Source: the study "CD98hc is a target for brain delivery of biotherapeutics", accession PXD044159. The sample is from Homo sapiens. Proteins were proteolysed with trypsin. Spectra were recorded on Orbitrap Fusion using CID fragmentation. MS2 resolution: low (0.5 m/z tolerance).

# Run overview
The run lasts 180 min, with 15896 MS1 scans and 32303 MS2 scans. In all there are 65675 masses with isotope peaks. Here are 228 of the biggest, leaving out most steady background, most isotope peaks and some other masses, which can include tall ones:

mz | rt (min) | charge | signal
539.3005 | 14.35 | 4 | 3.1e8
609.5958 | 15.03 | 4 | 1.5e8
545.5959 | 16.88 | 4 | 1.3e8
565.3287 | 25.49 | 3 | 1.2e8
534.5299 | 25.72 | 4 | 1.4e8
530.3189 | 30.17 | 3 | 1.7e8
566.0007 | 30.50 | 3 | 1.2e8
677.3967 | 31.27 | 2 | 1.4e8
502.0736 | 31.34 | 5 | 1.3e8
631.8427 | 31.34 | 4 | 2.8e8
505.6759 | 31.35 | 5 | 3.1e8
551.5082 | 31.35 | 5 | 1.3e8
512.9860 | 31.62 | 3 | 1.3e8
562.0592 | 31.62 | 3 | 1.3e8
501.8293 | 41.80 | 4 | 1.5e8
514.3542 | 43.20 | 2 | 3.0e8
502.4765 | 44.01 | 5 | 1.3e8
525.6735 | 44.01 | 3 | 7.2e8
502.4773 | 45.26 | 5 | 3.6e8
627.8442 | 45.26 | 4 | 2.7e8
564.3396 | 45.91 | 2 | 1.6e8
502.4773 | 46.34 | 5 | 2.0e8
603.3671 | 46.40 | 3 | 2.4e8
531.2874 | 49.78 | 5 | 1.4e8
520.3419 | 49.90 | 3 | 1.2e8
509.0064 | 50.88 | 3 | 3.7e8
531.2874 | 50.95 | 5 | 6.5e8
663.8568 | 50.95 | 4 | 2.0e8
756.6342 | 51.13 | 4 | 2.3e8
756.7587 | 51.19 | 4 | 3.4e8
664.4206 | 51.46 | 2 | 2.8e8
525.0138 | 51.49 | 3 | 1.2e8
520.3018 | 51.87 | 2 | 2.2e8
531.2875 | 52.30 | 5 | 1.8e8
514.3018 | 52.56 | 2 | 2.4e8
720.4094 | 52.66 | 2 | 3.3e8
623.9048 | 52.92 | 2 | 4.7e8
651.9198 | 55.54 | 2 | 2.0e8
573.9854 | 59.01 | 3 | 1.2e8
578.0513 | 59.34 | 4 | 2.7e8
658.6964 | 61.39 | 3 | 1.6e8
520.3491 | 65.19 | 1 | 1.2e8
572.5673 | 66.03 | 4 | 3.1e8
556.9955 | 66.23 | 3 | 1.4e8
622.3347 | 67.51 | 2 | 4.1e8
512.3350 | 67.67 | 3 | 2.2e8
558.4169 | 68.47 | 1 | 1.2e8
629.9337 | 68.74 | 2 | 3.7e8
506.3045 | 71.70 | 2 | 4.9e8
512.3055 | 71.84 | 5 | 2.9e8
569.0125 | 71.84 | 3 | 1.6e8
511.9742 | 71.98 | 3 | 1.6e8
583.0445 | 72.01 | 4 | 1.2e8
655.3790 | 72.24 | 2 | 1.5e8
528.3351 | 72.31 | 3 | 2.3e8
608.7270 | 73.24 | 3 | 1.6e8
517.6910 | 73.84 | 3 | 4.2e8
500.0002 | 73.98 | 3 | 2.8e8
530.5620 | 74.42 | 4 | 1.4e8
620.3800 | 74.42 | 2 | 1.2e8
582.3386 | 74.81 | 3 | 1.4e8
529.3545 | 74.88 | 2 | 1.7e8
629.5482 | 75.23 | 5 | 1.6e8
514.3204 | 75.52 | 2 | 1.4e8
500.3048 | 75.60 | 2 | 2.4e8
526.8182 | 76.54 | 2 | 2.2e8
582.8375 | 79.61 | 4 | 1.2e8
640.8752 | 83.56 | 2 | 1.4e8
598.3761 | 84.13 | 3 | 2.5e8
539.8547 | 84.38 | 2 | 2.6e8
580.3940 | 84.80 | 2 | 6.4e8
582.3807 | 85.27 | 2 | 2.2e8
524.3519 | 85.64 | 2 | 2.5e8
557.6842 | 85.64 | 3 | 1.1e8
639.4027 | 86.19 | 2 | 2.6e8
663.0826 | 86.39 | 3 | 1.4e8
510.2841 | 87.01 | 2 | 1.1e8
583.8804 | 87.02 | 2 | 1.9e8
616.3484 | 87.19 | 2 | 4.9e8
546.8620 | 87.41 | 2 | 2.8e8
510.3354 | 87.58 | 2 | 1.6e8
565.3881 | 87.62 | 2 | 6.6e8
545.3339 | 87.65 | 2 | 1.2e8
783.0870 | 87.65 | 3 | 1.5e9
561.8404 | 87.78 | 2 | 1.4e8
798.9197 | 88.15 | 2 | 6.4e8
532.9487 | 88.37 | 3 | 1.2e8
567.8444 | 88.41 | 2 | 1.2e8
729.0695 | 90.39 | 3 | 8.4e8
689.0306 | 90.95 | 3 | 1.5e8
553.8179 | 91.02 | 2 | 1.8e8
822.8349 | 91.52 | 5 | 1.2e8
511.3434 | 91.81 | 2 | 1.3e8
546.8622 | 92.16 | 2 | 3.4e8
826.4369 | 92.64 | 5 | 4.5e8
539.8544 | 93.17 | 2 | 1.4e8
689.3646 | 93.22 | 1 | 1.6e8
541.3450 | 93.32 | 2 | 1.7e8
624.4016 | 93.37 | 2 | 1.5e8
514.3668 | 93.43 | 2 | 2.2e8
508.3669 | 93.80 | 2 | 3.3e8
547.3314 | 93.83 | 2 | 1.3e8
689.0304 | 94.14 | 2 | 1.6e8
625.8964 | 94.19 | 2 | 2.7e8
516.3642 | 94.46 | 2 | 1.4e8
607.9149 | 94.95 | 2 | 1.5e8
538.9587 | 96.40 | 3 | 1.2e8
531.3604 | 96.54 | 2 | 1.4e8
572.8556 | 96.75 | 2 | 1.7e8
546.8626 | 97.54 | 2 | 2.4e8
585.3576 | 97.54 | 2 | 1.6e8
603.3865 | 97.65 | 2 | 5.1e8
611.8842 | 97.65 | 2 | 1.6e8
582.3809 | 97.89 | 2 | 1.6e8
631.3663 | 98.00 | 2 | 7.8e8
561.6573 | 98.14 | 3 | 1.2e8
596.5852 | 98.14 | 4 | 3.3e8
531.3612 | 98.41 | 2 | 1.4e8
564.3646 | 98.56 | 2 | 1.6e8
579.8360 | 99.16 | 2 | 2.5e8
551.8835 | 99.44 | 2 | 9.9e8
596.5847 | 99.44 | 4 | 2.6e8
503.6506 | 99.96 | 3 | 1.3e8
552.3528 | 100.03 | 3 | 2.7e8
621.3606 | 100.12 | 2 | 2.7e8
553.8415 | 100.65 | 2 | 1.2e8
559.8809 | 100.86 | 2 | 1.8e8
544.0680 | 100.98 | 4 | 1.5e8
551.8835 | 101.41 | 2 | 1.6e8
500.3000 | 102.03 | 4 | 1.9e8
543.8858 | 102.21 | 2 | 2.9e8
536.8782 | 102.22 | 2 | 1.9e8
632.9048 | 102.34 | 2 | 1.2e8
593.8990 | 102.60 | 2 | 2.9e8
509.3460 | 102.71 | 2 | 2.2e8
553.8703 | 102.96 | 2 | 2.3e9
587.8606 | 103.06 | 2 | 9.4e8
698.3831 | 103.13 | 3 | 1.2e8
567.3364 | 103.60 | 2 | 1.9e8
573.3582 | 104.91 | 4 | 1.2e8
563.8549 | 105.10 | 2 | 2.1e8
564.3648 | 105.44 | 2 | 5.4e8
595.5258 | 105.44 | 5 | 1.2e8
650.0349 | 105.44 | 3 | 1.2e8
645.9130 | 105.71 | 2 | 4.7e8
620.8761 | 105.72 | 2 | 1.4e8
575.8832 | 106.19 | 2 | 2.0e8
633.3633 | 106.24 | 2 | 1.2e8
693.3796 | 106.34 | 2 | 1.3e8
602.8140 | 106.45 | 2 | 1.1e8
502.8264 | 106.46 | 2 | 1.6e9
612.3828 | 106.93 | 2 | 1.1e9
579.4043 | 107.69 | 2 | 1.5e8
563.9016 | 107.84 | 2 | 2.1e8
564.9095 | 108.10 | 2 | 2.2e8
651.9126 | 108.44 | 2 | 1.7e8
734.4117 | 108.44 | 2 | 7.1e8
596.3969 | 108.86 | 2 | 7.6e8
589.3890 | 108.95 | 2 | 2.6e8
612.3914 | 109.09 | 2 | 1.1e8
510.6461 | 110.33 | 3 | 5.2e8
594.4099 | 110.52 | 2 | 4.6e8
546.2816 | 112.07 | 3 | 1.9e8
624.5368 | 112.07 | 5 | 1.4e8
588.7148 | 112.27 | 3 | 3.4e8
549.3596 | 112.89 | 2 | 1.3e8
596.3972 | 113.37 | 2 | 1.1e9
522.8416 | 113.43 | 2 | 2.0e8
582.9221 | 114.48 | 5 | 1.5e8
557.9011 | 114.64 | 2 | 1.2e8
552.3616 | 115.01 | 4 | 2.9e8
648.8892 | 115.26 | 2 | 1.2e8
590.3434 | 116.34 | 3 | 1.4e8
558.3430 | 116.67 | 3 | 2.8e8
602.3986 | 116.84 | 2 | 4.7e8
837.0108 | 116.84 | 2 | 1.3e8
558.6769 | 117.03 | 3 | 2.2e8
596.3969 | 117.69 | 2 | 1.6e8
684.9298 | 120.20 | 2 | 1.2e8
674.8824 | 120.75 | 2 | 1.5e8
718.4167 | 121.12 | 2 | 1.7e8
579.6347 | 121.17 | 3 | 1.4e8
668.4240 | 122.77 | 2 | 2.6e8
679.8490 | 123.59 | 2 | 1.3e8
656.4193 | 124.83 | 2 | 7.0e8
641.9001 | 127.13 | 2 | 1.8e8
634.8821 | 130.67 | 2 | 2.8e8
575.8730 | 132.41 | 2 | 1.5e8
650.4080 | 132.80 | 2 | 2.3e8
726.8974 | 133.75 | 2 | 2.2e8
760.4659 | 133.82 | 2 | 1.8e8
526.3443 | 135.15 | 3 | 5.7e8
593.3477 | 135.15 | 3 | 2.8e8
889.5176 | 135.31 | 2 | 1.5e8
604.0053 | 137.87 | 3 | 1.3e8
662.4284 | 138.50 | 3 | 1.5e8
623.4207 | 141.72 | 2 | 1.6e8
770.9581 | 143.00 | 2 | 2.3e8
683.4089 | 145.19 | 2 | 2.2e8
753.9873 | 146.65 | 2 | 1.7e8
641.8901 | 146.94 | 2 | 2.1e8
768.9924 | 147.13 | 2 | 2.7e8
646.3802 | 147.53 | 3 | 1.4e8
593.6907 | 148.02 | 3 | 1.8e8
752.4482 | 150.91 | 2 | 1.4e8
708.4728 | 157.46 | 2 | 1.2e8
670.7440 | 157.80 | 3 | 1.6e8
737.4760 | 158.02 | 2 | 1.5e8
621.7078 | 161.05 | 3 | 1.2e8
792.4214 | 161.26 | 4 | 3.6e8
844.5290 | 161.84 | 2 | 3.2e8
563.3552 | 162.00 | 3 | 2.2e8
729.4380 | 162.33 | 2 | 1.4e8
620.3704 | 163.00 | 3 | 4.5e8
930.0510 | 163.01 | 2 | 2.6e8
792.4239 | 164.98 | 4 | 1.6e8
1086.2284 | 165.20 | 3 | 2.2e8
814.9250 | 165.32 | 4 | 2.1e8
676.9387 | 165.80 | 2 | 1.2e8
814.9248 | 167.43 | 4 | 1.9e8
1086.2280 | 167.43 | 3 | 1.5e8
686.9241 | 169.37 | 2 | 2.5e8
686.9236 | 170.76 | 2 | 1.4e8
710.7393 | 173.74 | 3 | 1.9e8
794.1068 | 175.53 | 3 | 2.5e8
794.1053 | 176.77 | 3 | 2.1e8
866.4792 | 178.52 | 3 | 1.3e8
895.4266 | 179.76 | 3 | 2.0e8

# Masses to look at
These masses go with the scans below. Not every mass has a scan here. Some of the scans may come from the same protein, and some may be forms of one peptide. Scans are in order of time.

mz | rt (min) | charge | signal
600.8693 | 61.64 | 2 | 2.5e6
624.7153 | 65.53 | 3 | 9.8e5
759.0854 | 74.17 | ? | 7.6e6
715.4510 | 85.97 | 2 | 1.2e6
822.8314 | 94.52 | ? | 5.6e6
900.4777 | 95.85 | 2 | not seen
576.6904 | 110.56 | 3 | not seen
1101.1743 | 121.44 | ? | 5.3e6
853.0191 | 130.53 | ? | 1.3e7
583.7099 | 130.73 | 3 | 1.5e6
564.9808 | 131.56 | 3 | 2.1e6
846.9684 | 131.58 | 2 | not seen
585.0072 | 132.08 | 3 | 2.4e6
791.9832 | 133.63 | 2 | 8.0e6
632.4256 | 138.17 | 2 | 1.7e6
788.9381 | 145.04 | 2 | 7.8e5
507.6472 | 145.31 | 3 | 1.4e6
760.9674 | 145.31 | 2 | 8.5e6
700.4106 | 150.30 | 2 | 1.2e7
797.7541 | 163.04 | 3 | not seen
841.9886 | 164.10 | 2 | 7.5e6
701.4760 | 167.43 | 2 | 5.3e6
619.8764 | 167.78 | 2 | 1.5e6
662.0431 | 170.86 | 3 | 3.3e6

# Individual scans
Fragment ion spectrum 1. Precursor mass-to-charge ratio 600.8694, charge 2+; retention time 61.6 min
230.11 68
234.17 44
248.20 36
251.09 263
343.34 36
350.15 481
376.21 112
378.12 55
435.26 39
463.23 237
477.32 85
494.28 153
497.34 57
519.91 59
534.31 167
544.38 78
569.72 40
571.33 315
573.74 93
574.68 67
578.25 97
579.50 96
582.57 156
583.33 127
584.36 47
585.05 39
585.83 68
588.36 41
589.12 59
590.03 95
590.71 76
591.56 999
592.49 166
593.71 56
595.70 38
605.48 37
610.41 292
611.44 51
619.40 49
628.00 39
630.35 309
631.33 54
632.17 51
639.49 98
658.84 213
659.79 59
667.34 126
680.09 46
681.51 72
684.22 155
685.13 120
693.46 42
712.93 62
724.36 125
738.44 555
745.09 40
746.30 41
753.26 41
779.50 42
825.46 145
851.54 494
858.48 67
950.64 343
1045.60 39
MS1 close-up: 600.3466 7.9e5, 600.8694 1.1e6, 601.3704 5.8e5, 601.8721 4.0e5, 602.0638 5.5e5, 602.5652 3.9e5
Best hit: LHVIFGGTK(+229.16)
Confidence in the match: near certain
Source protein: Endoplasmic reticulum transmembrane helix translocase (ATP13A1, Q9HD20)
Fragment annotation:
230.11 68 ?
234.17 44 ?
248.20 36 ?
251.09 263 b2
343.34 36 ?
350.15 481 b3
376.21 112 y1
378.12 55 ?
435.26 39 a4
463.23 237 b4
477.32 85 y2
494.28 153 ?
497.34 57 ?
519.91 59 ?
534.31 167 y3
544.38 78 y8 2+
569.72 40 ?
571.33 315 ?
573.74 93 ?
574.68 67 ?
578.25 97 ?
579.50 96 ?
582.57 156 ?
583.33 127 ?
584.36 47 ?
585.05 39 ?
585.83 68 ?
588.36 41 ?
589.12 59 ?
590.03 95 ?
590.71 76 ?
591.56 999 ?
592.49 166 ?
593.71 56 ?
595.70 38 ?
605.48 37 ?
610.41 292 b5
611.44 51 b5 isotope
619.40 49 ?
628.00 39 ?
630.35 309 ?
631.33 54 ?
632.17 51 ?
639.49 98 ?
658.84 213 ?
659.79 59 ?
667.34 126 b6
680.09 46 ?
681.51 72 ?
684.22 155 ?
685.13 120 ?
693.46 42 ?
712.93 62 ?
724.36 125 b7
738.44 555 y5
745.09 40 ?
746.30 41 ?
753.26 41 ?
779.50 42 ?
825.46 145 b8
851.54 494 y6
858.48 67 ?
950.64 343 y7
1045.60 39 ?

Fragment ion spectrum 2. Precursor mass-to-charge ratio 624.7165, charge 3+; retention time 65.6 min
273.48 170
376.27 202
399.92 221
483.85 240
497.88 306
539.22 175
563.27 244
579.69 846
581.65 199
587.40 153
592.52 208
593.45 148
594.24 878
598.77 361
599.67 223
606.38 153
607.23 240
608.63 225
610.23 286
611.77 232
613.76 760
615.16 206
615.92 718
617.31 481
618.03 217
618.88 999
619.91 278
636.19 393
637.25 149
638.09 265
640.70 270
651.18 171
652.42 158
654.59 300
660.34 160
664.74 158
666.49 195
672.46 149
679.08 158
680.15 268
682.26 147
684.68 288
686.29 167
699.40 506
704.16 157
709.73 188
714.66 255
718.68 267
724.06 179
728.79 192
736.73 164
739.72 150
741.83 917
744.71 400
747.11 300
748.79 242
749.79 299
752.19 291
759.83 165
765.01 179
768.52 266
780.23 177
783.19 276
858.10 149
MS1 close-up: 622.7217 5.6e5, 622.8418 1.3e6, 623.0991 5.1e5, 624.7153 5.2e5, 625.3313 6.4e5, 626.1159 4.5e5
Best hit: (+229.16)-K(+229.16)PNPVMNGSIK(+229.16)
Confidence in the match: very likely
Source protein: Sushi, von Willebrand factor type A, EGF and pentraxin domain-containing protein 1 (SVEP1, Q4LDE5)
Fragment annotation:
273.48 170 ?
376.27 202 y1
399.92 221 b3 2+
483.85 240 ?
497.88 306 b5 2+
539.22 175 ?
563.27 244 b6 2+
579.69 846 ?
581.65 199 ?
587.40 153 b1
592.52 208 ?
593.45 148 ?
594.24 878 ?
598.77 361 ?
599.67 223 ?
606.38 153 ?
607.23 240 ?
608.63 225 ?
610.23 286 ?
611.77 232 ?
613.76 760 ?
615.16 206 ?
615.92 718 ?
617.31 481 ?
618.03 217 ?
618.88 999 parent-H2O 3+
619.91 278 ?
636.19 393 ?
637.25 149 ?
638.09 265 ?
640.70 270 ?
651.18 171 ?
652.42 158 ?
654.59 300 ?
660.34 160 ?
664.74 158 ?
666.49 195 b2-H2O
672.46 149 ?
679.08 158 ?
680.15 268 ?
682.26 147 ?
684.68 288 ?
686.29 167 ?
699.40 506 ?
704.16 157 ?
709.73 188 ?
714.66 255 ?
718.68 267 ?
724.06 179 ?
728.79 192 ?
736.73 164 ?
739.72 150 ?
741.83 917 ?
744.71 400 ?
747.11 300 ?
748.79 242 ?
749.79 299 ?
752.19 291 ?
759.83 165 ?
765.01 179 ?
768.52 266 ?
780.23 177 ?
783.19 276 ?
858.10 149 ?

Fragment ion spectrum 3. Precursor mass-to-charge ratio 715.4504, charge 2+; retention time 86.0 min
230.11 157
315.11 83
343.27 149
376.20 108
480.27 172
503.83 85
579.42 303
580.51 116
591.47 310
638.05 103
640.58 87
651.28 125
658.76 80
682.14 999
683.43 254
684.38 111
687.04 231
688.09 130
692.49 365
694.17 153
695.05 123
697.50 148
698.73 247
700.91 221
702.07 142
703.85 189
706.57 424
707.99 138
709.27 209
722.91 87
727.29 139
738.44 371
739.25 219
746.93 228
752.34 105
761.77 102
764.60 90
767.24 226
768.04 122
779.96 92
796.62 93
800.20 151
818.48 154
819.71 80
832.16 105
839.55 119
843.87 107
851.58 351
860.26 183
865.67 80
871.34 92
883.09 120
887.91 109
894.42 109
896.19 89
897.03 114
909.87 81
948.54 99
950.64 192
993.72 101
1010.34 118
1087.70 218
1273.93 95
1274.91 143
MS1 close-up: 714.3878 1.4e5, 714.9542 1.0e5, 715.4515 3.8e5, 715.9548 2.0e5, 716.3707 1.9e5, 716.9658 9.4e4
Compared with scan 1, this peptide measures about 229.16 Da heavier. Shared peaks include scan 1's y1, y5, y6 and y7. Moved by the same mass: that scan's b2 to 480.27, b3 to 579.42, b4 to 692.49, b5 to 839.55.
Best hit: (+229.16)-LHVIFGGTK(+229.16)
Confidence in the match: near certain
Source protein: Endoplasmic reticulum transmembrane helix translocase (ATP13A1, Q9HD20)
Fragment annotation:
230.11 157 ?
315.11 83 ?
343.27 149 b1
376.20 108 y1
480.27 172 b2
503.83 85 ?
579.42 303 b3
580.51 116 b3 isotope
591.47 310 y4
638.05 103 ?
640.58 87 ?
651.28 125 ?
658.76 80 ?
682.14 999 ?
683.43 254 ?
684.38 111 ?
687.04 231 ?
688.09 130 ?
692.49 365 b4
694.17 153 ?
695.05 123 ?
697.50 148 ?
698.73 247 ?
700.91 221 ?
702.07 142 ?
703.85 189 ?
706.57 424 parent-H2O 2+
707.99 138 ?
709.27 209 ?
722.91 87 ?
727.29 139 ?
738.44 371 y5
739.25 219 y5 isotope
746.93 228 ?
752.34 105 ?
761.77 102 ?
764.60 90 ?
767.24 226 ?
768.04 122 ?
779.96 92 ?
796.62 93 ?
800.20 151 ?
818.48 154 ?
819.71 80 ?
832.16 105 ?
839.55 119 b5
843.87 107 ?
851.58 351 y6
860.26 183 ?
865.67 80 ?
871.34 92 ?
883.09 120 ?
887.91 109 ?
894.42 109 ?
896.19 89 ?
897.03 114 ?
909.87 81 ?
948.54 99 ?
950.64 192 y7
993.72 101 ?
1010.34 118 ?
1087.70 218 y8
1273.93 95 ?
1274.91 143 ?

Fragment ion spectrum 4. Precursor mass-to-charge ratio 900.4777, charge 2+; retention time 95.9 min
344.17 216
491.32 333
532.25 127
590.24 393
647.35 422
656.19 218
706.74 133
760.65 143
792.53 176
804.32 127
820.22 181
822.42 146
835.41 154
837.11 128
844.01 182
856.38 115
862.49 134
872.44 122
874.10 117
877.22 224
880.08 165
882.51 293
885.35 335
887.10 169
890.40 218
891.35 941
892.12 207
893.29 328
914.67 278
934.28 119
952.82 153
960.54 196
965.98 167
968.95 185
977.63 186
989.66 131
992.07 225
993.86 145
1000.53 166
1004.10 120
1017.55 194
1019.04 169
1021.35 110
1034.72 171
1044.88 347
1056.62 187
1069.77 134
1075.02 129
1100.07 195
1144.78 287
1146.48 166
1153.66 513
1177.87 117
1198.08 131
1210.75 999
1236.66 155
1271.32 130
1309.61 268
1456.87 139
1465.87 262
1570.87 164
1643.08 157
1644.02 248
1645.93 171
Best hit: (+229.16)-NFVGPPHFQVIC(+57.02)R
Confidence in the match: very likely
Source protein: Cytoplasmic FMR1-interacting protein 1 (CYFIP1, Q7L576)
Fragment annotation:
344.17 216 b1
491.32 333 b2
532.25 127 ?
590.24 393 b3
647.35 422 b4
656.19 218 ?
706.74 133 ?
760.65 143 ?
792.53 176 ?
804.32 127 ?
820.22 181 ?
822.42 146 y6
835.41 154 ?
837.11 128 ?
844.01 182 ?
856.38 115 ?
862.49 134 ?
872.44 122 ?
874.10 117 ?
877.22 224 ?
880.08 165 ?
882.51 293 ?
885.35 335 ?
887.10 169 ?
890.40 218 ?
891.35 941 parent-H2O 2+
892.12 207 ?
893.29 328 ?
914.67 278 ?
934.28 119 ?
952.82 153 ?
960.54 196 b7-H2O
965.98 167 ?
968.95 185 ?
977.63 186 ?
989.66 131 ?
992.07 225 ?
993.86 145 ?
1000.53 166 ?
1004.10 120 ?
1017.55 194 ?
1019.04 169 ?
1021.35 110 ?
1034.72 171 ?
1044.88 347 ?
1056.62 187 y8
1069.77 134 ?
1075.02 129 ?
1100.07 195 ?
1144.78 287 ?
1146.48 166 ?
1153.66 513 y9
1177.87 117 ?
1198.08 131 ?
1210.75 999 y10
1236.66 155 b9-NH3
1271.32 130 ?
1309.61 268 y11
1456.87 139 y12
1465.87 262 b11
1570.87 164 ?
1643.08 157 ?
1644.02 248 ?
1645.93 171 ?

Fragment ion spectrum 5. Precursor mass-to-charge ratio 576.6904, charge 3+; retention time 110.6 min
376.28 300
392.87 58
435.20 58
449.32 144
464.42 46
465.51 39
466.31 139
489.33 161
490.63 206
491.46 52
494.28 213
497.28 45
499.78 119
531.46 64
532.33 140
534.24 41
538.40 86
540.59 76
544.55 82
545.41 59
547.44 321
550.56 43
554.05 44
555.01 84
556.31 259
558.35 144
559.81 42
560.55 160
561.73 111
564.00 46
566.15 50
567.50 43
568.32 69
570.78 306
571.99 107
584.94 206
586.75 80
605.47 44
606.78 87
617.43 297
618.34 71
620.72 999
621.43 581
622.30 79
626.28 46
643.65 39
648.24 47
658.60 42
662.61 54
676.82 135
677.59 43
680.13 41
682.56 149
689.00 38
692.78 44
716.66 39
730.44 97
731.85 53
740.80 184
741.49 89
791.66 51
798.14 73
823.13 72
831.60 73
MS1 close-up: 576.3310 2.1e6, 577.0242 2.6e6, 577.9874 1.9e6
Best hit: (+229.16)-FLHGNVTLGALK(+229.16)
Confidence in the match: near certain
Source protein: Ubiquitin-like protein 3 (UBL3, O95164)
Fragment annotation:
376.28 300 y1
392.87 58 ?
435.20 58 ?
449.32 144 b6 2+
464.42 46 ?
465.51 39 ?
466.31 139 y7 2+
489.33 161 y2
490.63 206 ?
491.46 52 ?
494.28 213 ?
497.28 45 ?
499.78 119 b7 2+
531.46 64 ?
532.33 140 ?
534.24 41 ?
538.40 86 ?
540.59 76 ?
544.55 82 ?
545.41 59 ?
547.44 321 b8-H2O 2+
550.56 43 ?
554.05 44 ?
555.01 84 ?
556.31 259 b8 2+
558.35 144 ?
559.81 42 ?
560.55 160 y3
561.73 111 ?
564.00 46 ?
566.15 50 ?
567.50 43 ?
568.32 69 ?
570.78 306 parent-H2O 3+
571.99 107 ?
584.94 206 b9 2+
586.75 80 ?
605.47 44 ?
606.78 87 ?
617.43 297 y4
618.34 71 y4 isotope
620.72 999 b10 2+
621.43 581 ?
622.30 79 ?
626.28 46 ?
643.65 39 ?
648.24 47 ?
658.60 42 ?
662.61 54 ?
676.82 135 b11 2+ or y11 2+
677.59 43 ?
680.13 41 ?
682.56 149 ?
689.00 38 ?
692.78 44 ?
716.66 39 ?
730.44 97 y5
731.85 53 ?
740.80 184 ?
741.49 89 ?
791.66 51 ?
798.14 73 ?
823.13 72 ?
831.60 73 y6

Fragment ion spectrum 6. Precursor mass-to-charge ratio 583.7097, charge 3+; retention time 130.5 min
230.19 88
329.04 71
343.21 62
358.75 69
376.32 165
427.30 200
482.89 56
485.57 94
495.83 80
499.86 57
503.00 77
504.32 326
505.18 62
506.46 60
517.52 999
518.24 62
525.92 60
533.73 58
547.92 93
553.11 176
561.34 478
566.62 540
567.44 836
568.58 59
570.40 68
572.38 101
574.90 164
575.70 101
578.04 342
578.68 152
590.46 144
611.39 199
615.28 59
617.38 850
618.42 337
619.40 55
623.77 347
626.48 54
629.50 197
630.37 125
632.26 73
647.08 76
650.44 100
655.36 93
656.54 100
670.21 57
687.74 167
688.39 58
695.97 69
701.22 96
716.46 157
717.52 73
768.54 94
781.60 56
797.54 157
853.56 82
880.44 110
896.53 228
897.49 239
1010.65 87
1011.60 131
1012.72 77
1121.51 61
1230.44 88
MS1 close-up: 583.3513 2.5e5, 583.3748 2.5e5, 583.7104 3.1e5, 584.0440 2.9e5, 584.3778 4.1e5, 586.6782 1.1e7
Best hit: (+229.16)-IQLALQHVLQK(+229.16)
Confidence in the match: near certain
Source protein: Nuclear receptor ROR-alpha (RORA, P35398)
Fragment annotation:
230.19 88 ?
329.04 71 ?
343.21 62 b1
358.75 69 y4 2+
376.32 165 y1
427.30 200 y5 2+
482.89 56 ?
485.57 94 ?
495.83 80 ?
499.86 57 ?
503.00 77 ?
504.32 326 y2
505.18 62 y2 isotope
506.46 60 ?
517.52 999 b7 2+
518.24 62 ?
525.92 60 ?
533.73 58 ?
547.92 93 y7 2+
553.11 176 ?
561.34 478 ?
566.62 540 b8 2+
567.44 836 ?
568.58 59 ?
570.40 68 ?
572.38 101 ?
574.90 164 ?
575.70 101 ?
578.04 342 parent-H2O 3+
578.68 152 ?
590.46 144 ?
611.39 199 ?
615.28 59 ?
617.38 850 y3
618.42 337 y3 isotope
619.40 55 ?
623.77 347 b9 2+
626.48 54 ?
629.50 197 ?
630.37 125 ?
632.26 73 ?
647.08 76 ?
650.44 100 ?
655.36 93 b4
656.54 100 ?
670.21 57 ?
687.74 167 b10 2+
688.39 58 ?
695.97 69 ?
701.22 96 ?
716.46 157 y4
717.52 73 y4 isotope
768.54 94 b5
781.60 56 ?
797.54 157 ?
853.56 82 y5
880.44 110 ?
896.53 228 b6
897.49 239 ?
1010.65 87 ?
1011.60 131 ?
1012.72 77 ?
1121.51 61 ?
1230.44 88 ?

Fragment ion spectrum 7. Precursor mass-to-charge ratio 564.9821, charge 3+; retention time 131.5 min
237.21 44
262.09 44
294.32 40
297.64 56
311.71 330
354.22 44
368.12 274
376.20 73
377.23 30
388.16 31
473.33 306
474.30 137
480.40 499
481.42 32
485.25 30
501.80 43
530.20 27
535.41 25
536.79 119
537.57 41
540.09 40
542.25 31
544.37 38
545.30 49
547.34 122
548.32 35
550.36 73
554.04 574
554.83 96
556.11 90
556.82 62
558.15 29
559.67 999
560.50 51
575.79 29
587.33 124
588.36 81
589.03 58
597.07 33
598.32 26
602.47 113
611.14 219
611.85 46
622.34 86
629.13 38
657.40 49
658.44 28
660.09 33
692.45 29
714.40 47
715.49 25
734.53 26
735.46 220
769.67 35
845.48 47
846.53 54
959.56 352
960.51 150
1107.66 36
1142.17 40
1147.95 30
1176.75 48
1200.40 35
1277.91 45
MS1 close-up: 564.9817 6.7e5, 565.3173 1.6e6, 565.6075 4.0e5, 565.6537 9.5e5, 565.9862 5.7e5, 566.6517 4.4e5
Best hit: (+229.16)-GAWLGMNFNPK(+229.16)
Confidence in the match: near certain
Source protein: C-type mannose receptor 2 (MRC2, Q9UBG0)
Fragment annotation:
237.21 44 ?
262.09 44 ?
294.32 40 ?
297.64 56 ?
311.71 330 ?
354.22 44 ?
368.12 274 y4 2+
376.20 73 y1
377.23 30 ?
388.16 31 ?
473.33 306 y2
474.30 137 ?
480.40 499 b7 2+
481.42 32 ?
485.25 30 ?
501.80 43 ?
530.20 27 ?
535.41 25 ?
536.79 119 ?
537.57 41 ?
540.09 40 ?
542.25 31 ?
544.37 38 b3
545.30 49 ?
547.34 122 ?
548.32 35 ?
550.36 73 ?
554.04 574 b8 2+
554.83 96 ?
556.11 90 ?
556.82 62 ?
558.15 29 ?
559.67 999 ?
560.50 51 ?
575.79 29 ?
587.33 124 y3
588.36 81 ?
589.03 58 ?
597.07 33 ?
598.32 26 ?
602.47 113 ?
611.14 219 b9 2+
611.85 46 ?
622.34 86 ?
629.13 38 ?
657.40 49 b4
658.44 28 b4 isotope
660.09 33 ?
692.45 29 ?
714.40 47 b5
715.49 25 b5 isotope
734.53 26 y4
735.46 220 ?
769.67 35 ?
845.48 47 b6
846.53 54 ?
959.56 352 b7
960.51 150 b7 isotope
1107.66 36 ?
1142.17 40 ?
1147.95 30 ?
1176.75 48 ?
1200.40 35 ?
1277.91 45 ?

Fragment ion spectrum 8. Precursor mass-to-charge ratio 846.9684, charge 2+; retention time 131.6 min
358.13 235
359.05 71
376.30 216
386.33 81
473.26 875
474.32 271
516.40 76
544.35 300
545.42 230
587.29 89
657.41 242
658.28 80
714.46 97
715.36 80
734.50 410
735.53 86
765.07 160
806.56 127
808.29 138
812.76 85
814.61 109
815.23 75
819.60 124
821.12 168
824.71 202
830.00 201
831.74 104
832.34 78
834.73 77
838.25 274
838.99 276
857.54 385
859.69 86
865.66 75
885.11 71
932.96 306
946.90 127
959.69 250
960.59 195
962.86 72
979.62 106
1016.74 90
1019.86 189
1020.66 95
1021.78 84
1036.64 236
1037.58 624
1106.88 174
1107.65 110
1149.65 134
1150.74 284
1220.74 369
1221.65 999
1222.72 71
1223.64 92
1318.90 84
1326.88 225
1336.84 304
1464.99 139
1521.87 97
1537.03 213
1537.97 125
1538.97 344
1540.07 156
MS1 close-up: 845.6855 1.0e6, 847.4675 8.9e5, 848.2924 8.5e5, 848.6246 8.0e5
The same neutral mass as scan 7, at another charge and at about the same time. Recurring here: that scan's b3, b4, b5, b7, y1, y2, y3 and y4.
Best hit: (+229.16)-GAWLGMNFNPK(+229.16)
Confidence in the match: near certain
Source protein: C-type mannose receptor 2 (MRC2, Q9UBG0)
Fragment annotation:
358.13 235 b2
359.05 71 b2 isotope
376.30 216 y1
386.33 81 ?
473.26 875 y2
474.32 271 y2 isotope
516.40 76 a3
544.35 300 b3
545.42 230 ?
587.29 89 y3
657.41 242 b4
658.28 80 b4 isotope
714.46 97 b5
715.36 80 ?
734.50 410 y4
735.53 86 y4 isotope
765.07 160 ?
806.56 127 ?
808.29 138 ?
812.76 85 ?
814.61 109 ?
815.23 75 ?
819.60 124 ?
821.12 168 ?
824.71 202 ?
830.00 201 ?
831.74 104 ?
832.34 78 ?
834.73 77 ?
838.25 274 parent-H2O 2+
838.99 276 ?
857.54 385 ?
859.69 86 ?
865.66 75 ?
885.11 71 ?
932.96 306 ?
946.90 127 ?
959.69 250 b7
960.59 195 b7 isotope
962.86 72 ?
979.62 106 y6
1016.74 90 ?
1019.86 189 ?
1020.66 95 ?
1021.78 84 ?
1036.64 236 y7
1037.58 624 ?
1106.88 174 ?
1107.65 110 ?
1149.65 134 y8
1150.74 284 ?
1220.74 369 b9
1221.65 999 ?
1222.72 71 ?
1223.64 92 ?
1318.90 84 ?
1326.88 225 ?
1336.84 304 ?
1464.99 139 ?
1521.87 97 ?
1537.03 213 ?
1537.97 125 ?
1538.97 344 ?
1540.07 156 ?

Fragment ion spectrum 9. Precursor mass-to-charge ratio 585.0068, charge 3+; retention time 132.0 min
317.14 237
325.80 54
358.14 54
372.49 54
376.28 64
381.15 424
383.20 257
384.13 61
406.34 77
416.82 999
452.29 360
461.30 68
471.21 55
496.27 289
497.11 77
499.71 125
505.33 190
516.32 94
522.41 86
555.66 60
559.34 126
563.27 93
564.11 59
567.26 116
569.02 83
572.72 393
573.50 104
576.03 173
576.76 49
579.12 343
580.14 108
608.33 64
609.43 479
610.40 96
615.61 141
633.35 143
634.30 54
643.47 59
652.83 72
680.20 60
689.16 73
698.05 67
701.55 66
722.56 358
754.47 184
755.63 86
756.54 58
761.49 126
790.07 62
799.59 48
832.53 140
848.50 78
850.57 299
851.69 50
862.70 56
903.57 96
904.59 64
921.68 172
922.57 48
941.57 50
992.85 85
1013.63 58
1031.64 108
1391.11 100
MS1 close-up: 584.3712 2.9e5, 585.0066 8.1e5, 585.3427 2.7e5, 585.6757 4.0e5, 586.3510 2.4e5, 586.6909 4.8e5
Best hit: (+229.16)-GAFQQAAQILLHAR
Confidence in the match: near certain
Source protein: Sushi, von Willebrand factor type A, EGF and pentraxin domain-containing protein 1 (SVEP1, Q4LDE5)
Fragment annotation:
317.14 237 ?
325.80 54 ?
358.14 54 b2
372.49 54 ?
376.28 64 ?
381.15 424 ?
383.20 257 y3
384.13 61 y3 isotope
406.34 77 ?
416.82 999 ?
452.29 360 b7 2+
461.30 68 y8 2+
471.21 55 ?
496.27 289 y4
497.11 77 y4 isotope
499.71 125 ?
505.33 190 b3
516.32 94 b8 2+
522.41 86 ?
555.66 60 ?
559.34 126 ?
563.27 93 ?
564.11 59 ?
567.26 116 ?
569.02 83 ?
572.72 393 b9 2+
573.50 104 ?
576.03 173 ?
576.76 49 ?
579.12 343 parent-H2O 3+
580.14 108 ?
608.33 64 ?
609.43 479 y5
610.40 96 y5 isotope
615.61 141 ?
633.35 143 b4
634.30 54 b4 isotope
643.47 59 ?
652.83 72 ?
680.20 60 ?
689.16 73 ?
698.05 67 ?
701.55 66 ?
722.56 358 y6
754.47 184 b12 2+
755.63 86 ?
756.54 58 ?
761.49 126 b5
790.07 62 b13 2+
799.59 48 ?
832.53 140 b6
848.50 78 ?
850.57 299 y7
851.69 50 y7 isotope
862.70 56 ?
903.57 96 b7
904.59 64 ?
921.68 172 y8
922.57 48 y8 isotope
941.57 50 ?
992.85 85 ?
1013.63 58 b8-H2O
1031.64 108 b8
1391.11 100 ?

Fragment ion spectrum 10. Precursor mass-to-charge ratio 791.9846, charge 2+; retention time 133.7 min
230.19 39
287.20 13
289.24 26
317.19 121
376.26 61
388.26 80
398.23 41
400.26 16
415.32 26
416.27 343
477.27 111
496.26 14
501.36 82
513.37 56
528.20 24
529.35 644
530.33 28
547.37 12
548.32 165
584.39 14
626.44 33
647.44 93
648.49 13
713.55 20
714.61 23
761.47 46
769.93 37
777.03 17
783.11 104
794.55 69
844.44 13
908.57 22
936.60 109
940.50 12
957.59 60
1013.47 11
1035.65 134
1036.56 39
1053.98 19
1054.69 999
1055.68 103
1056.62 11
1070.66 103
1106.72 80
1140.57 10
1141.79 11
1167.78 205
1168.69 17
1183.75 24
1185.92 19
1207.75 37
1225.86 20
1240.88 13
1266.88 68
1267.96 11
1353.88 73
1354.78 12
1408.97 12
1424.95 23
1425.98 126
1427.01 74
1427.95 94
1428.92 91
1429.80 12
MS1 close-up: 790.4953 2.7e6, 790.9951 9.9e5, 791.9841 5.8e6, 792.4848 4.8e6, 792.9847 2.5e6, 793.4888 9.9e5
Best hit: (+229.16)-SVLPYFVATK(+229.16)
Confidence in the match: near certain
Source protein: Very-long-chain 3-oxoacyl-CoA reductase (HSD17B12, Q53GQ0)
Fragment annotation:
230.19 39 ?
287.20 13 ?
289.24 26 a1
317.19 121 b1
376.26 61 y1
388.26 80 a2
398.23 41 b2-H2O
400.26 16 ?
415.32 26 ?
416.27 343 b2
477.27 111 y2
496.26 14 ?
501.36 82 a3
513.37 56 ?
528.20 24 ?
529.35 644 b3
530.33 28 ?
547.37 12 ?
548.32 165 y3
584.39 14 ?
626.44 33 b4
647.44 93 y4
648.49 13 y4 isotope
713.55 20 ?
714.61 23 ?
761.47 46 a5
769.93 37 ?
777.03 17 ?
783.11 104 parent-H2O 2+
794.55 69 y5
844.44 13 ?
908.57 22 a6
936.60 109 b6
940.50 12 ?
957.59 60 y6
1013.47 11 ?
1035.65 134 b7
1036.56 39 ?
1053.98 19 ?
1054.69 999 y7
1055.68 103 y7 isotope
1056.62 11 ?
1070.66 103 ?
1106.72 80 b8
1140.57 10 ?
1141.79 11 ?
1167.78 205 y8
1168.69 17 y8 isotope
1183.75 24 ?
1185.92 19 ?
1207.75 37 b9
1225.86 20 ?
1240.88 13 ?
1266.88 68 y9
1267.96 11 y9 isotope
1353.88 73 ?
1354.78 12 ?
1408.97 12 ?
1424.95 23 ?
1425.98 126 ?
1427.01 74 ?
1427.95 94 ?
1428.92 91 ?
1429.80 12 ?

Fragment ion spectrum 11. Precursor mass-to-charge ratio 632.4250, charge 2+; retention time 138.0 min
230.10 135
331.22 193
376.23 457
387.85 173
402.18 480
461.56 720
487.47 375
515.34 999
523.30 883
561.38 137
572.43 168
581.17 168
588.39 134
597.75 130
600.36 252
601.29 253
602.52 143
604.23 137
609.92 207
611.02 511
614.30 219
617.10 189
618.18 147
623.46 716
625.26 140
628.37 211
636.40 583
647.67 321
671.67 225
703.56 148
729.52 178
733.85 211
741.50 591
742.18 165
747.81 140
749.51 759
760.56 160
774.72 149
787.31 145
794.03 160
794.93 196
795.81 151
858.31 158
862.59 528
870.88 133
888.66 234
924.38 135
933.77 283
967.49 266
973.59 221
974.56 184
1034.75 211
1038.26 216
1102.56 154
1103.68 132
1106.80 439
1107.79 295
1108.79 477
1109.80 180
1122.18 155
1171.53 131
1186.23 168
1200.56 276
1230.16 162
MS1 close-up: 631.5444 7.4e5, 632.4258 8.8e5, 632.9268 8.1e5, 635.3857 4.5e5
Best hit: (+229.16)-TALLIFK(+229.16)
Confidence in the match: near certain
Source protein: Two pore channel protein 1 (TPCN1, Q9ULQ1)
Fragment annotation:
230.10 135 ?
331.22 193 b1
376.23 457 y1
387.85 173 ?
402.18 480 b2
461.56 720 ?
487.47 375 a3
515.34 999 b3
523.30 883 y2
561.38 137 ?
572.43 168 ?
581.17 168 ?
588.39 134 ?
597.75 130 ?
600.36 252 ?
601.29 253 ?
602.52 143 ?
604.23 137 ?
609.92 207 ?
611.02 511 ?
614.30 219 ?
617.10 189 ?
618.18 147 ?
623.46 716 parent-H2O 2+
625.26 140 ?
628.37 211 b4
636.40 583 y3
647.67 321 ?
671.67 225 ?
703.56 148 ?
729.52 178 ?
733.85 211 ?
741.50 591 b5
742.18 165 ?
747.81 140 ?
749.51 759 y4
760.56 160 ?
774.72 149 ?
787.31 145 ?
794.03 160 ?
794.93 196 ?
795.81 151 ?
858.31 158 ?
862.59 528 y5
870.88 133 ?
888.66 234 b6
924.38 135 ?
933.77 283 y6
967.49 266 ?
973.59 221 ?
974.56 184 ?
1034.75 211 ?
1038.26 216 ?
1102.56 154 ?
1103.68 132 ?
1106.80 439 ?
1107.79 295 ?
1108.79 477 ?
1109.80 180 ?
1122.18 155 ?
1171.53 131 ?
1186.23 168 ?
1200.56 276 ?
1230.16 162 ?

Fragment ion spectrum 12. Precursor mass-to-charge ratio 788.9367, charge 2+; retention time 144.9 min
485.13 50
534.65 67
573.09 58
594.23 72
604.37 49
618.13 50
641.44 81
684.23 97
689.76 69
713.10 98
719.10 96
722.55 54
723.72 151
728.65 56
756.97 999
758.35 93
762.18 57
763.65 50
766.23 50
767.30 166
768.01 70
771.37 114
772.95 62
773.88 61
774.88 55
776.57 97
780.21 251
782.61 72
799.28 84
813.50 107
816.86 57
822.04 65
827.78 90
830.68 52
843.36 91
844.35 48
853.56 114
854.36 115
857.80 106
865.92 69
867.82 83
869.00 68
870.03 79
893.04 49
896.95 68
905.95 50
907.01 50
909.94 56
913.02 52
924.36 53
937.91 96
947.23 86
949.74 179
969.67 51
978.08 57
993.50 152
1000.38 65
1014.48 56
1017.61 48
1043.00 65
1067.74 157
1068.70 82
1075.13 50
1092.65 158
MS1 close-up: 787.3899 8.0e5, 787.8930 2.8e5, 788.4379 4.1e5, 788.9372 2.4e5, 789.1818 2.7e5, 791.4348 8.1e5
Best hit: none found

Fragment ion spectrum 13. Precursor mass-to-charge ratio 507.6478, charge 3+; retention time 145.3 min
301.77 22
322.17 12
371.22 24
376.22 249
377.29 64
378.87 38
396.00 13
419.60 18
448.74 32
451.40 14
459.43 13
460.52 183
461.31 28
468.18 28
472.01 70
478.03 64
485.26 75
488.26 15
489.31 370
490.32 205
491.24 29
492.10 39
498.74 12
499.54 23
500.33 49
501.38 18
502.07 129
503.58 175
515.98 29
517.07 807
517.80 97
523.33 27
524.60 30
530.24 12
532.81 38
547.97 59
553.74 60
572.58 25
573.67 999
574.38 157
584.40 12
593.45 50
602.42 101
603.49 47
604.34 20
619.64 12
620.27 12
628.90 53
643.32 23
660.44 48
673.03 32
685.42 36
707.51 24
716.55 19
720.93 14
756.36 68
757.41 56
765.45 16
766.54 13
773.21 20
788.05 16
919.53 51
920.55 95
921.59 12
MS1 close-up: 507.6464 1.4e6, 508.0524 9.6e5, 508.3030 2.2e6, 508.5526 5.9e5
Best hit: (+229.16)-NPMALYILK(+229.16)
Confidence in the match: near certain
Source protein: Hepatic and glial cell adhesion molecule (HEPACAM, Q14CZ8)
Fragment annotation:
301.77 22 ?
322.17 12 ?
371.22 24 ?
376.22 249 y1
377.29 64 y1 isotope
378.87 38 ?
396.00 13 ?
419.60 18 ?
448.74 32 ?
451.40 14 ?
459.43 13 ?
460.52 183 b6 2+
461.31 28 ?
468.18 28 ?
472.01 70 ?
478.03 64 ?
485.26 75 ?
488.26 15 ?
489.31 370 y2
490.32 205 ?
491.24 29 ?
492.10 39 ?
498.74 12 ?
499.54 23 ?
500.33 49 ?
501.38 18 ?
502.07 129 ?
503.58 175 ?
515.98 29 ?
517.07 807 b7 2+
517.80 97 ?
523.33 27 ?
524.60 30 ?
530.24 12 ?
532.81 38 ?
547.97 59 ?
553.74 60 ?
572.58 25 ?
573.67 999 b8 2+
574.38 157 ?
584.40 12 ?
593.45 50 ?
602.42 101 y3
603.49 47 y3 isotope
604.34 20 ?
619.64 12 ?
620.27 12 ?
628.90 53 ?
643.32 23 b4
660.44 48 ?
673.03 32 ?
685.42 36 ?
707.51 24 ?
716.55 19 ?
720.93 14 ?
756.36 68 b5
757.41 56 ?
765.45 16 y4
766.54 13 ?
773.21 20 ?
788.05 16 ?
919.53 51 b6
920.55 95 ?
921.59 12 ?

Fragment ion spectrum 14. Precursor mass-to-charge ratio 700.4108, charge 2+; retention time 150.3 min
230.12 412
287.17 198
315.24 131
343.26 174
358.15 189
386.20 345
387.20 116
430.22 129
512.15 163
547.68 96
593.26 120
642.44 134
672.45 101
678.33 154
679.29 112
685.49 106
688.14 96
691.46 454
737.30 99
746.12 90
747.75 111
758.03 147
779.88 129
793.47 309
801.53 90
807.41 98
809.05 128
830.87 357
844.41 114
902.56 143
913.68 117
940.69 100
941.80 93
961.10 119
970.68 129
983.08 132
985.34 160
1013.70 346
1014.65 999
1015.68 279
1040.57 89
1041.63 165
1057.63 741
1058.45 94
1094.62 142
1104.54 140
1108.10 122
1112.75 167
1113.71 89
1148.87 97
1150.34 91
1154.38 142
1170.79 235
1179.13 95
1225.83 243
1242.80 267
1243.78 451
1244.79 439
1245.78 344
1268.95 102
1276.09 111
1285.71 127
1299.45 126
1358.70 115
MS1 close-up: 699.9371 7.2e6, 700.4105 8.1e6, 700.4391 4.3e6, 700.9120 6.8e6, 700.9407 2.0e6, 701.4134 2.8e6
Best hit: (+229.16)-ISYSLFTALR
Confidence in the match: near certain
Source protein: Very-long-chain 3-oxoacyl-CoA reductase (HSD17B12, Q53GQ0)
Fragment annotation:
230.12 412 ?
287.17 198 ?
315.24 131 a1
343.26 174 b1
358.15 189 ?
386.20 345 ?
387.20 116 ?
430.22 129 b2
512.15 163 ?
547.68 96 ?
593.26 120 b3
642.44 134 ?
672.45 101 ?
678.33 154 ?
679.29 112 ?
685.49 106 ?
688.14 96 ?
691.46 454 parent-H2O 2+
737.30 99 ?
746.12 90 ?
747.75 111 ?
758.03 147 ?
779.88 129 ?
793.47 309 b5
801.53 90 ?
807.41 98 y7
809.05 128 ?
830.87 357 ?
844.41 114 ?
902.56 143 ?
913.68 117 ?
940.69 100 b6
941.80 93 ?
961.10 119 ?
970.68 129 y8
983.08 132 ?
985.34 160 ?
1013.70 346 ?
1014.65 999 ?
1015.68 279 ?
1040.57 89 y9-NH3
1041.63 165 b7
1057.63 741 y9
1058.45 94 y9 isotope
1094.62 142 b8-H2O
1104.54 140 ?
1108.10 122 ?
1112.75 167 b8
1113.71 89 b8 isotope
1148.87 97 ?
1150.34 91 ?
1154.38 142 ?
1170.79 235 ?
1179.13 95 ?
1225.83 243 b9
1242.80 267 ?
1243.78 451 ?
1244.79 439 ?
1245.78 344 ?
1268.95 102 ?
1276.09 111 ?
1285.71 127 ?
1299.45 126 ?
1358.70 115 ?

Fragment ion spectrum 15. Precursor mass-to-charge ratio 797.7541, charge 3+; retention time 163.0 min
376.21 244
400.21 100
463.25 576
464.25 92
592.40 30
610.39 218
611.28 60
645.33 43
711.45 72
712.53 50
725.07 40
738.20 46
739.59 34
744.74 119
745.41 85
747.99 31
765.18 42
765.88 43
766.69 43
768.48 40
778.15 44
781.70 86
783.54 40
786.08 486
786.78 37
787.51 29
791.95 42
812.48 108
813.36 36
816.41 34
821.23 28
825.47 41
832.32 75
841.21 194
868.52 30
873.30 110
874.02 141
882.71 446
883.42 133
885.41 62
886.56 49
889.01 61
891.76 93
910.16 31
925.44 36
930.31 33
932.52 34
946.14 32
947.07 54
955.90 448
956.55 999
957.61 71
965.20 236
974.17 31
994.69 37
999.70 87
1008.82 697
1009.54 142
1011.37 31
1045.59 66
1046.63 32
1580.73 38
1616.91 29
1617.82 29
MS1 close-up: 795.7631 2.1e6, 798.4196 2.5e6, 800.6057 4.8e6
Best hit: (+229.16)-GLPQLFC(+57.02)SSSC(+57.02)LTTFSK(+229.16)
Confidence in the match: near certain
Source protein: Zinc finger MYM-type protein 3 (ZMYM3, Q14202)
Fragment annotation:
376.21 244 y1
400.21 100 b2
463.25 576 y2
464.25 92 y2 isotope
592.40 30 y3-H2O
610.39 218 y3
611.28 60 y3 isotope
645.33 43 ?
711.45 72 y4
712.53 50 ?
725.07 40 ?
738.20 46 ?
739.59 34 ?
744.74 119 y11-H2O 2+
745.41 85 ?
747.99 31 ?
765.18 42 ?
765.88 43 ?
766.69 43 ?
768.48 40 ?
778.15 44 ?
781.70 86 b12-H2O 2+
783.54 40 ?
786.08 486 ?
786.78 37 ?
787.51 29 ?
791.95 42 ?
812.48 108 y5
813.36 36 y5 isotope
816.41 34 ?
821.23 28 ?
825.47 41 ?
832.32 75 ?
841.21 194 b13 2+
868.52 30 b6-NH3
873.30 110 ?
874.02 141 ?
882.71 446 b14-H2O 2+
883.42 133 ?
885.41 62 b6
886.56 49 ?
889.01 61 ?
891.76 93 b14 2+
910.16 31 ?
925.44 36 y6
930.31 33 ?
932.52 34 ?
946.14 32 ?
947.07 54 ?
955.90 448 b15-H2O 2+
956.55 999 ?
957.61 71 ?
965.20 236 b15 2+
974.17 31 ?
994.69 37 ?
999.70 87 b16-H2O 2+
1008.82 697 b16 2+
1009.54 142 ?
1011.37 31 ?
1045.59 66 b7
1046.63 32 b7 isotope
1580.73 38 ?
1616.91 29 ?
1617.82 29 ?

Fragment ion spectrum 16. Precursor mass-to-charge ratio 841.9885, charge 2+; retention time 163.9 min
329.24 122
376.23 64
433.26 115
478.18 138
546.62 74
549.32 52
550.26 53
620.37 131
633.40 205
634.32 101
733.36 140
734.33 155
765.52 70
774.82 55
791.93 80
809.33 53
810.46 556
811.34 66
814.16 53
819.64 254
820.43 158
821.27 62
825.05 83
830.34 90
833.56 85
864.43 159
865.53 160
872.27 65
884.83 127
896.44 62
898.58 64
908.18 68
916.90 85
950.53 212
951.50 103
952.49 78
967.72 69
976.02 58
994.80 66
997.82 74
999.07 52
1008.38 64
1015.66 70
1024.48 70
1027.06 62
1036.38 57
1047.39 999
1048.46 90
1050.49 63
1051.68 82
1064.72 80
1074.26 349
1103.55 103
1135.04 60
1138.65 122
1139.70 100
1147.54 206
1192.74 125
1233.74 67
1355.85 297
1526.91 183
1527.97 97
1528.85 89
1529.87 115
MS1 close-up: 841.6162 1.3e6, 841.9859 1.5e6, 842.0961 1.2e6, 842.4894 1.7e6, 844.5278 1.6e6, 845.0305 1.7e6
Best hit: (+229.16)-VYGALMWSLGK(+229.16)
Confidence in the match: near certain
Source protein: EH domain-containing protein 4 (EHD4, Q9H223) (or a close relative)
Fragment annotation:
329.24 122 b1
376.23 64 y1
433.26 115 y2
478.18 138 ?
546.62 74 ?
549.32 52 b3
550.26 53 ?
620.37 131 b4
633.40 205 y4
634.32 101 y4 isotope
733.36 140 b5
734.33 155 ?
765.52 70 ?
774.82 55 ?
791.93 80 ?
809.33 53 ?
810.46 556 ?
811.34 66 ?
814.16 53 ?
819.64 254 y5
820.43 158 ?
821.27 62 ?
825.05 83 ?
830.34 90 ?
833.56 85 ?
864.43 159 b6
865.53 160 ?
872.27 65 ?
884.83 127 ?
896.44 62 ?
898.58 64 ?
908.18 68 ?
916.90 85 ?
950.53 212 y6
951.50 103 y6 isotope
952.49 78 ?
967.72 69 ?
976.02 58 ?
994.80 66 ?
997.82 74 ?
999.07 52 ?
1008.38 64 ?
1015.66 70 ?
1024.48 70 ?
1027.06 62 ?
1036.38 57 ?
1047.39 999 ?
1048.46 90 ?
1050.49 63 b7
1051.68 82 ?
1064.72 80 ?
1074.26 349 ?
1103.55 103 ?
1135.04 60 ?
1138.65 122 ?
1139.70 100 ?
1147.54 206 ?
1192.74 125 ?
1233.74 67 ?
1355.85 297 ?
1526.91 183 ?
1527.97 97 ?
1528.85 89 ?
1529.87 115 ?

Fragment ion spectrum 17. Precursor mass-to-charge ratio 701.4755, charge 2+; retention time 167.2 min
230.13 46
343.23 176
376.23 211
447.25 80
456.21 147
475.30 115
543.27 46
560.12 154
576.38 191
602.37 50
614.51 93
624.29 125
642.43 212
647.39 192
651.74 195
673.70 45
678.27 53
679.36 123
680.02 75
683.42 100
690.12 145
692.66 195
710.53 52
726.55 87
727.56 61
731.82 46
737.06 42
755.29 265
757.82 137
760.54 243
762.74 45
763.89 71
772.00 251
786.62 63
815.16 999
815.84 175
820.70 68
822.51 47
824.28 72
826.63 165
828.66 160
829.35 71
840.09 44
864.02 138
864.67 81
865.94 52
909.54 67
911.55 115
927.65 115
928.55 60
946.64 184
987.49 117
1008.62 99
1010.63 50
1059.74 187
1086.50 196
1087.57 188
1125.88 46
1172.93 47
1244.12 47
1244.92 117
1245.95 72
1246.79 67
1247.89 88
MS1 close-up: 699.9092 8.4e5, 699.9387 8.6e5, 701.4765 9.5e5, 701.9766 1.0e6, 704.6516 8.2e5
Best hit: (+229.16)-LLSVLATVK(+229.16)
Confidence in the match: near certain
Source protein: Glycosaminoglycan xylosylkinase (FAM20B, O75063)
Fragment annotation:
230.13 46 ?
343.23 176 b1
376.23 211 y1
447.25 80 ?
456.21 147 b2
475.30 115 y2
543.27 46 b3
560.12 154 ?
576.38 191 y3
602.37 50 ?
614.51 93 ?
624.29 125 ?
642.43 212 b4
647.39 192 y4
651.74 195 ?
673.70 45 ?
678.27 53 ?
679.36 123 ?
680.02 75 ?
683.42 100 ?
690.12 145 ?
692.66 195 parent-H2O 2+
710.53 52 ?
726.55 87 ?
727.56 61 ?
731.82 46 ?
737.06 42 ?
755.29 265 ?
757.82 137 ?
760.54 243 y5
762.74 45 ?
763.89 71 ?
772.00 251 ?
786.62 63 ?
815.16 999 ?
815.84 175 ?
820.70 68 ?
822.51 47 ?
824.28 72 ?
826.63 165 b6
828.66 160 ?
829.35 71 ?
840.09 44 ?
864.02 138 ?
864.67 81 ?
865.94 52 ?
909.54 67 b7-H2O
911.55 115 ?
927.65 115 b7
928.55 60 ?
946.64 184 y7
987.49 117 ?
1008.62 99 b8-H2O
1010.63 50 ?
1059.74 187 y8
1086.50 196 ?
1087.57 188 ?
1125.88 46 ?
1172.93 47 ?
1244.12 47 ?
1244.92 117 ?
1245.95 72 ?
1246.79 67 ?
1247.89 88 ?

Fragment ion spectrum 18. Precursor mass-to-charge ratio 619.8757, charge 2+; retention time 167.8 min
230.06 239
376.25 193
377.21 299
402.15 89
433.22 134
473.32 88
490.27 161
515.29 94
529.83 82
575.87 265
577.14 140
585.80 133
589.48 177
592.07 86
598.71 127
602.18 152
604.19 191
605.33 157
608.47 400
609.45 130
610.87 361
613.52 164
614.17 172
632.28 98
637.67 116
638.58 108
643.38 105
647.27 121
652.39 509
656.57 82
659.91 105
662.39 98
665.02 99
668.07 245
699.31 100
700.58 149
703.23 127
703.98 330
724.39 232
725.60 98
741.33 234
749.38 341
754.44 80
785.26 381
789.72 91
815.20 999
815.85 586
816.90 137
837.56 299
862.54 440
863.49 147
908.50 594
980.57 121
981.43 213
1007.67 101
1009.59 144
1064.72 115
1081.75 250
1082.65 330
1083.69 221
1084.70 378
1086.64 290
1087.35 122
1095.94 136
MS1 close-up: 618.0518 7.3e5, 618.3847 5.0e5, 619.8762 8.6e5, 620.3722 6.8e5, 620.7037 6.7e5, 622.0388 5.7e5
Best hit: (+229.16)-FLSFLAVGR
Confidence in the match: near certain
Source protein: Amyloid beta precursor protein binding family B member 1 (APBB1, O00213)
Fragment annotation:
230.06 239 ?
376.25 193 ?
377.21 299 b1
402.15 89 y4
433.22 134 ?
473.32 88 ?
490.27 161 b2
515.29 94 y5
529.83 82 ?
575.87 265 ?
577.14 140 ?
585.80 133 ?
589.48 177 ?
592.07 86 ?
598.71 127 ?
602.18 152 ?
604.19 191 ?
605.33 157 ?
608.47 400 ?
609.45 130 ?
610.87 361 parent-H2O 2+
613.52 164 ?
614.17 172 ?
632.28 98 ?
637.67 116 ?
638.58 108 ?
643.38 105 ?
647.27 121 ?
652.39 509 ?
656.57 82 ?
659.91 105 ?
662.39 98 y6
665.02 99 ?
668.07 245 ?
699.31 100 ?
700.58 149 ?
703.23 127 ?
703.98 330 ?
724.39 232 b4
725.60 98 ?
741.33 234 ?
749.38 341 y7
754.44 80 ?
785.26 381 ?
789.72 91 ?
815.20 999 ?
815.85 586 ?
816.90 137 ?
837.56 299 b5
862.54 440 y8
863.49 147 y8 isotope
908.50 594 b6
980.57 121 ?
981.43 213 ?
1007.67 101 b7
1009.59 144 ?
1064.72 115 b8
1081.75 250 ?
1082.65 330 ?
1083.69 221 ?
1084.70 378 ?
1086.64 290 ?
1087.35 122 ?
1095.94 136 ?

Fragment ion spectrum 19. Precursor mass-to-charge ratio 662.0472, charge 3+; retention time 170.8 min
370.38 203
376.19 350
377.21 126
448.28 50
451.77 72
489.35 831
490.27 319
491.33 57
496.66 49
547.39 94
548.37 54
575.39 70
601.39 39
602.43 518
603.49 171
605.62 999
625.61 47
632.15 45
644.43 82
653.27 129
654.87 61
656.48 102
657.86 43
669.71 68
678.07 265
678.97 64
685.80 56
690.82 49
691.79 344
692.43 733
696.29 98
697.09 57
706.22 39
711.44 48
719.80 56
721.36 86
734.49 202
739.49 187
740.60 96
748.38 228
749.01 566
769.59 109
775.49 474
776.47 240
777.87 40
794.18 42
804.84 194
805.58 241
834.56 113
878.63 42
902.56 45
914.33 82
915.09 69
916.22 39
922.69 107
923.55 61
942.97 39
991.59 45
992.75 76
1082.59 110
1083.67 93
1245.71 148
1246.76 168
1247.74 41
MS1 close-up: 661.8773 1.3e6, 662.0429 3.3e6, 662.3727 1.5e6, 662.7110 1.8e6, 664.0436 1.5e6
Best hit: (+229.16)-FAVLDFC(+57.02)YHLLK(+229.16)
Confidence in the match: very likely
Source protein: Cytoplasmic FMR1-interacting protein 1 (CYFIP1, Q7L576)
Fragment annotation:
370.38 203 y4 2+
376.19 350 y1
377.21 126 ?
448.28 50 b2
451.77 72 y5 2+
489.35 831 y2
490.27 319 y2 isotope
491.33 57 ?
496.66 49 ?
547.39 94 b3
548.37 54 ?
575.39 70 ?
601.39 39 ?
602.43 518 y3
603.49 171 y3 isotope
605.62 999 y7 2+
625.61 47 ?
632.15 45 ?
644.43 82 ?
653.27 129 ?
654.87 61 ?
656.48 102 ?
657.86 43 ?
669.71 68 ?
678.07 265 ?
678.97 64 ?
685.80 56 ?
690.82 49 ?
691.79 344 b9 2+
692.43 733 ?
696.29 98 ?
697.09 57 ?
706.22 39 ?
711.44 48 ?
719.80 56 ?
721.36 86 ?
734.49 202 ?
739.49 187 y4
740.60 96 y4 isotope
748.38 228 b10 2+
749.01 566 ?
769.59 109 ?
775.49 474 b5
776.47 240 b5 isotope
777.87 40 ?
794.18 42 ?
804.84 194 b11 2+ or y11 2+
805.58 241 ?
834.56 113 ?
878.63 42 ?
902.56 45 y5
914.33 82 ?
915.09 69 ?
916.22 39 ?
922.69 107 ?
923.55 61 ?
942.97 39 ?
991.59 45 ?
992.75 76 ?
1082.59 110 b7
1083.67 93 b7 isotope
1245.71 148 b8
1246.76 168 ?
1247.74 41 ?

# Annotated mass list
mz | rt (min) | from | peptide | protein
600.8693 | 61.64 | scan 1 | LHVIFGGTK(+229.16) | ATP13A1
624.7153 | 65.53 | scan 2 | (+229.16)-K(+229.16)PNPVMNGSIK(+229.16) | SVEP1
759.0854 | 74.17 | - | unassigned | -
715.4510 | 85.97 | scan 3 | (+229.16)-LHVIFGGTK(+229.16) | ATP13A1
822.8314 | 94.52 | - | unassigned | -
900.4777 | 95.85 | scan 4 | (+229.16)-NFVGPPHFQVIC(+57.02)R | CYFIP1
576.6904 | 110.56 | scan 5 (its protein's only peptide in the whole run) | (+229.16)-FLHGNVTLGALK(+229.16) | UBL3 (rests on one peptide)
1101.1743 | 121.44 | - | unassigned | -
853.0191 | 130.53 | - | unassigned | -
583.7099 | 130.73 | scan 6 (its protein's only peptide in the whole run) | (+229.16)-IQLALQHVLQK(+229.16) | RORA (rests on one peptide)
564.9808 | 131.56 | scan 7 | (+229.16)-GAWLGMNFNPK(+229.16) | MRC2
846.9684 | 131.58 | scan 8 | (+229.16)-GAWLGMNFNPK(+229.16) | MRC2
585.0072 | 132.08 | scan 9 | (+229.16)-GAFQQAAQILLHAR | SVEP1
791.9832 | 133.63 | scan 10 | (+229.16)-SVLPYFVATK(+229.16) | HSD17B12
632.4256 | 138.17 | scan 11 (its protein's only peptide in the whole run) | (+229.16)-TALLIFK(+229.16) | TPCN1 (rests on one peptide)
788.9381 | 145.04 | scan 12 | unassigned | -
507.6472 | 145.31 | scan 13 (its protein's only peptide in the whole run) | (+229.16)-NPMALYILK(+229.16) | HEPACAM (rests on one peptide)
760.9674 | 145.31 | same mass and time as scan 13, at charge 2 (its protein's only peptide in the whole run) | (+229.16)-NPMALYILK(+229.16) | HEPACAM (rests on one peptide)
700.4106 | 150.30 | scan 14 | (+229.16)-ISYSLFTALR | HSD17B12
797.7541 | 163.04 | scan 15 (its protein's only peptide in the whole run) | (+229.16)-GLPQLFC(+57.02)SSSC(+57.02)LTTFSK(+229.16) | ZMYM3 (rests on one peptide)
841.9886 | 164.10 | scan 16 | (+229.16)-VYGALMWSLGK(+229.16) | EHD4 (or a close relative)
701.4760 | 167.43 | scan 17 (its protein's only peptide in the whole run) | (+229.16)-LLSVLATVK(+229.16) | FAM20B (rests on one peptide)
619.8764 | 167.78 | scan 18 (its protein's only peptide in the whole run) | (+229.16)-FLSFLAVGR | APBB1 (rests on one peptide)
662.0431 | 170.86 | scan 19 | (+229.16)-FAVLDFC(+57.02)YHLLK(+229.16) | CYFIP1

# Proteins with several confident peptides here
- Scans 2 and 9: 2 peptides of Sushi, von Willebrand factor type A, EGF and pentraxin domain-containing protein 1 (SVEP1, Q4LDE5). These scans cover residues 171-184 and 2777-2787 of its 3571 residues.
- Scans 4 and 19: 2 peptides of Cytoplasmic FMR1-interacting protein 1 (CYFIP1, Q7L576). These scans cover residues 907-919 and 1174-1185 of its 1253 residues.
- Scans 10 and 14: 2 peptides of Very-long-chain 3-oxoacyl-CoA reductase (HSD17B12, Q53GQ0). These scans cover residues 26-35 and 229-238 of its 312 residues.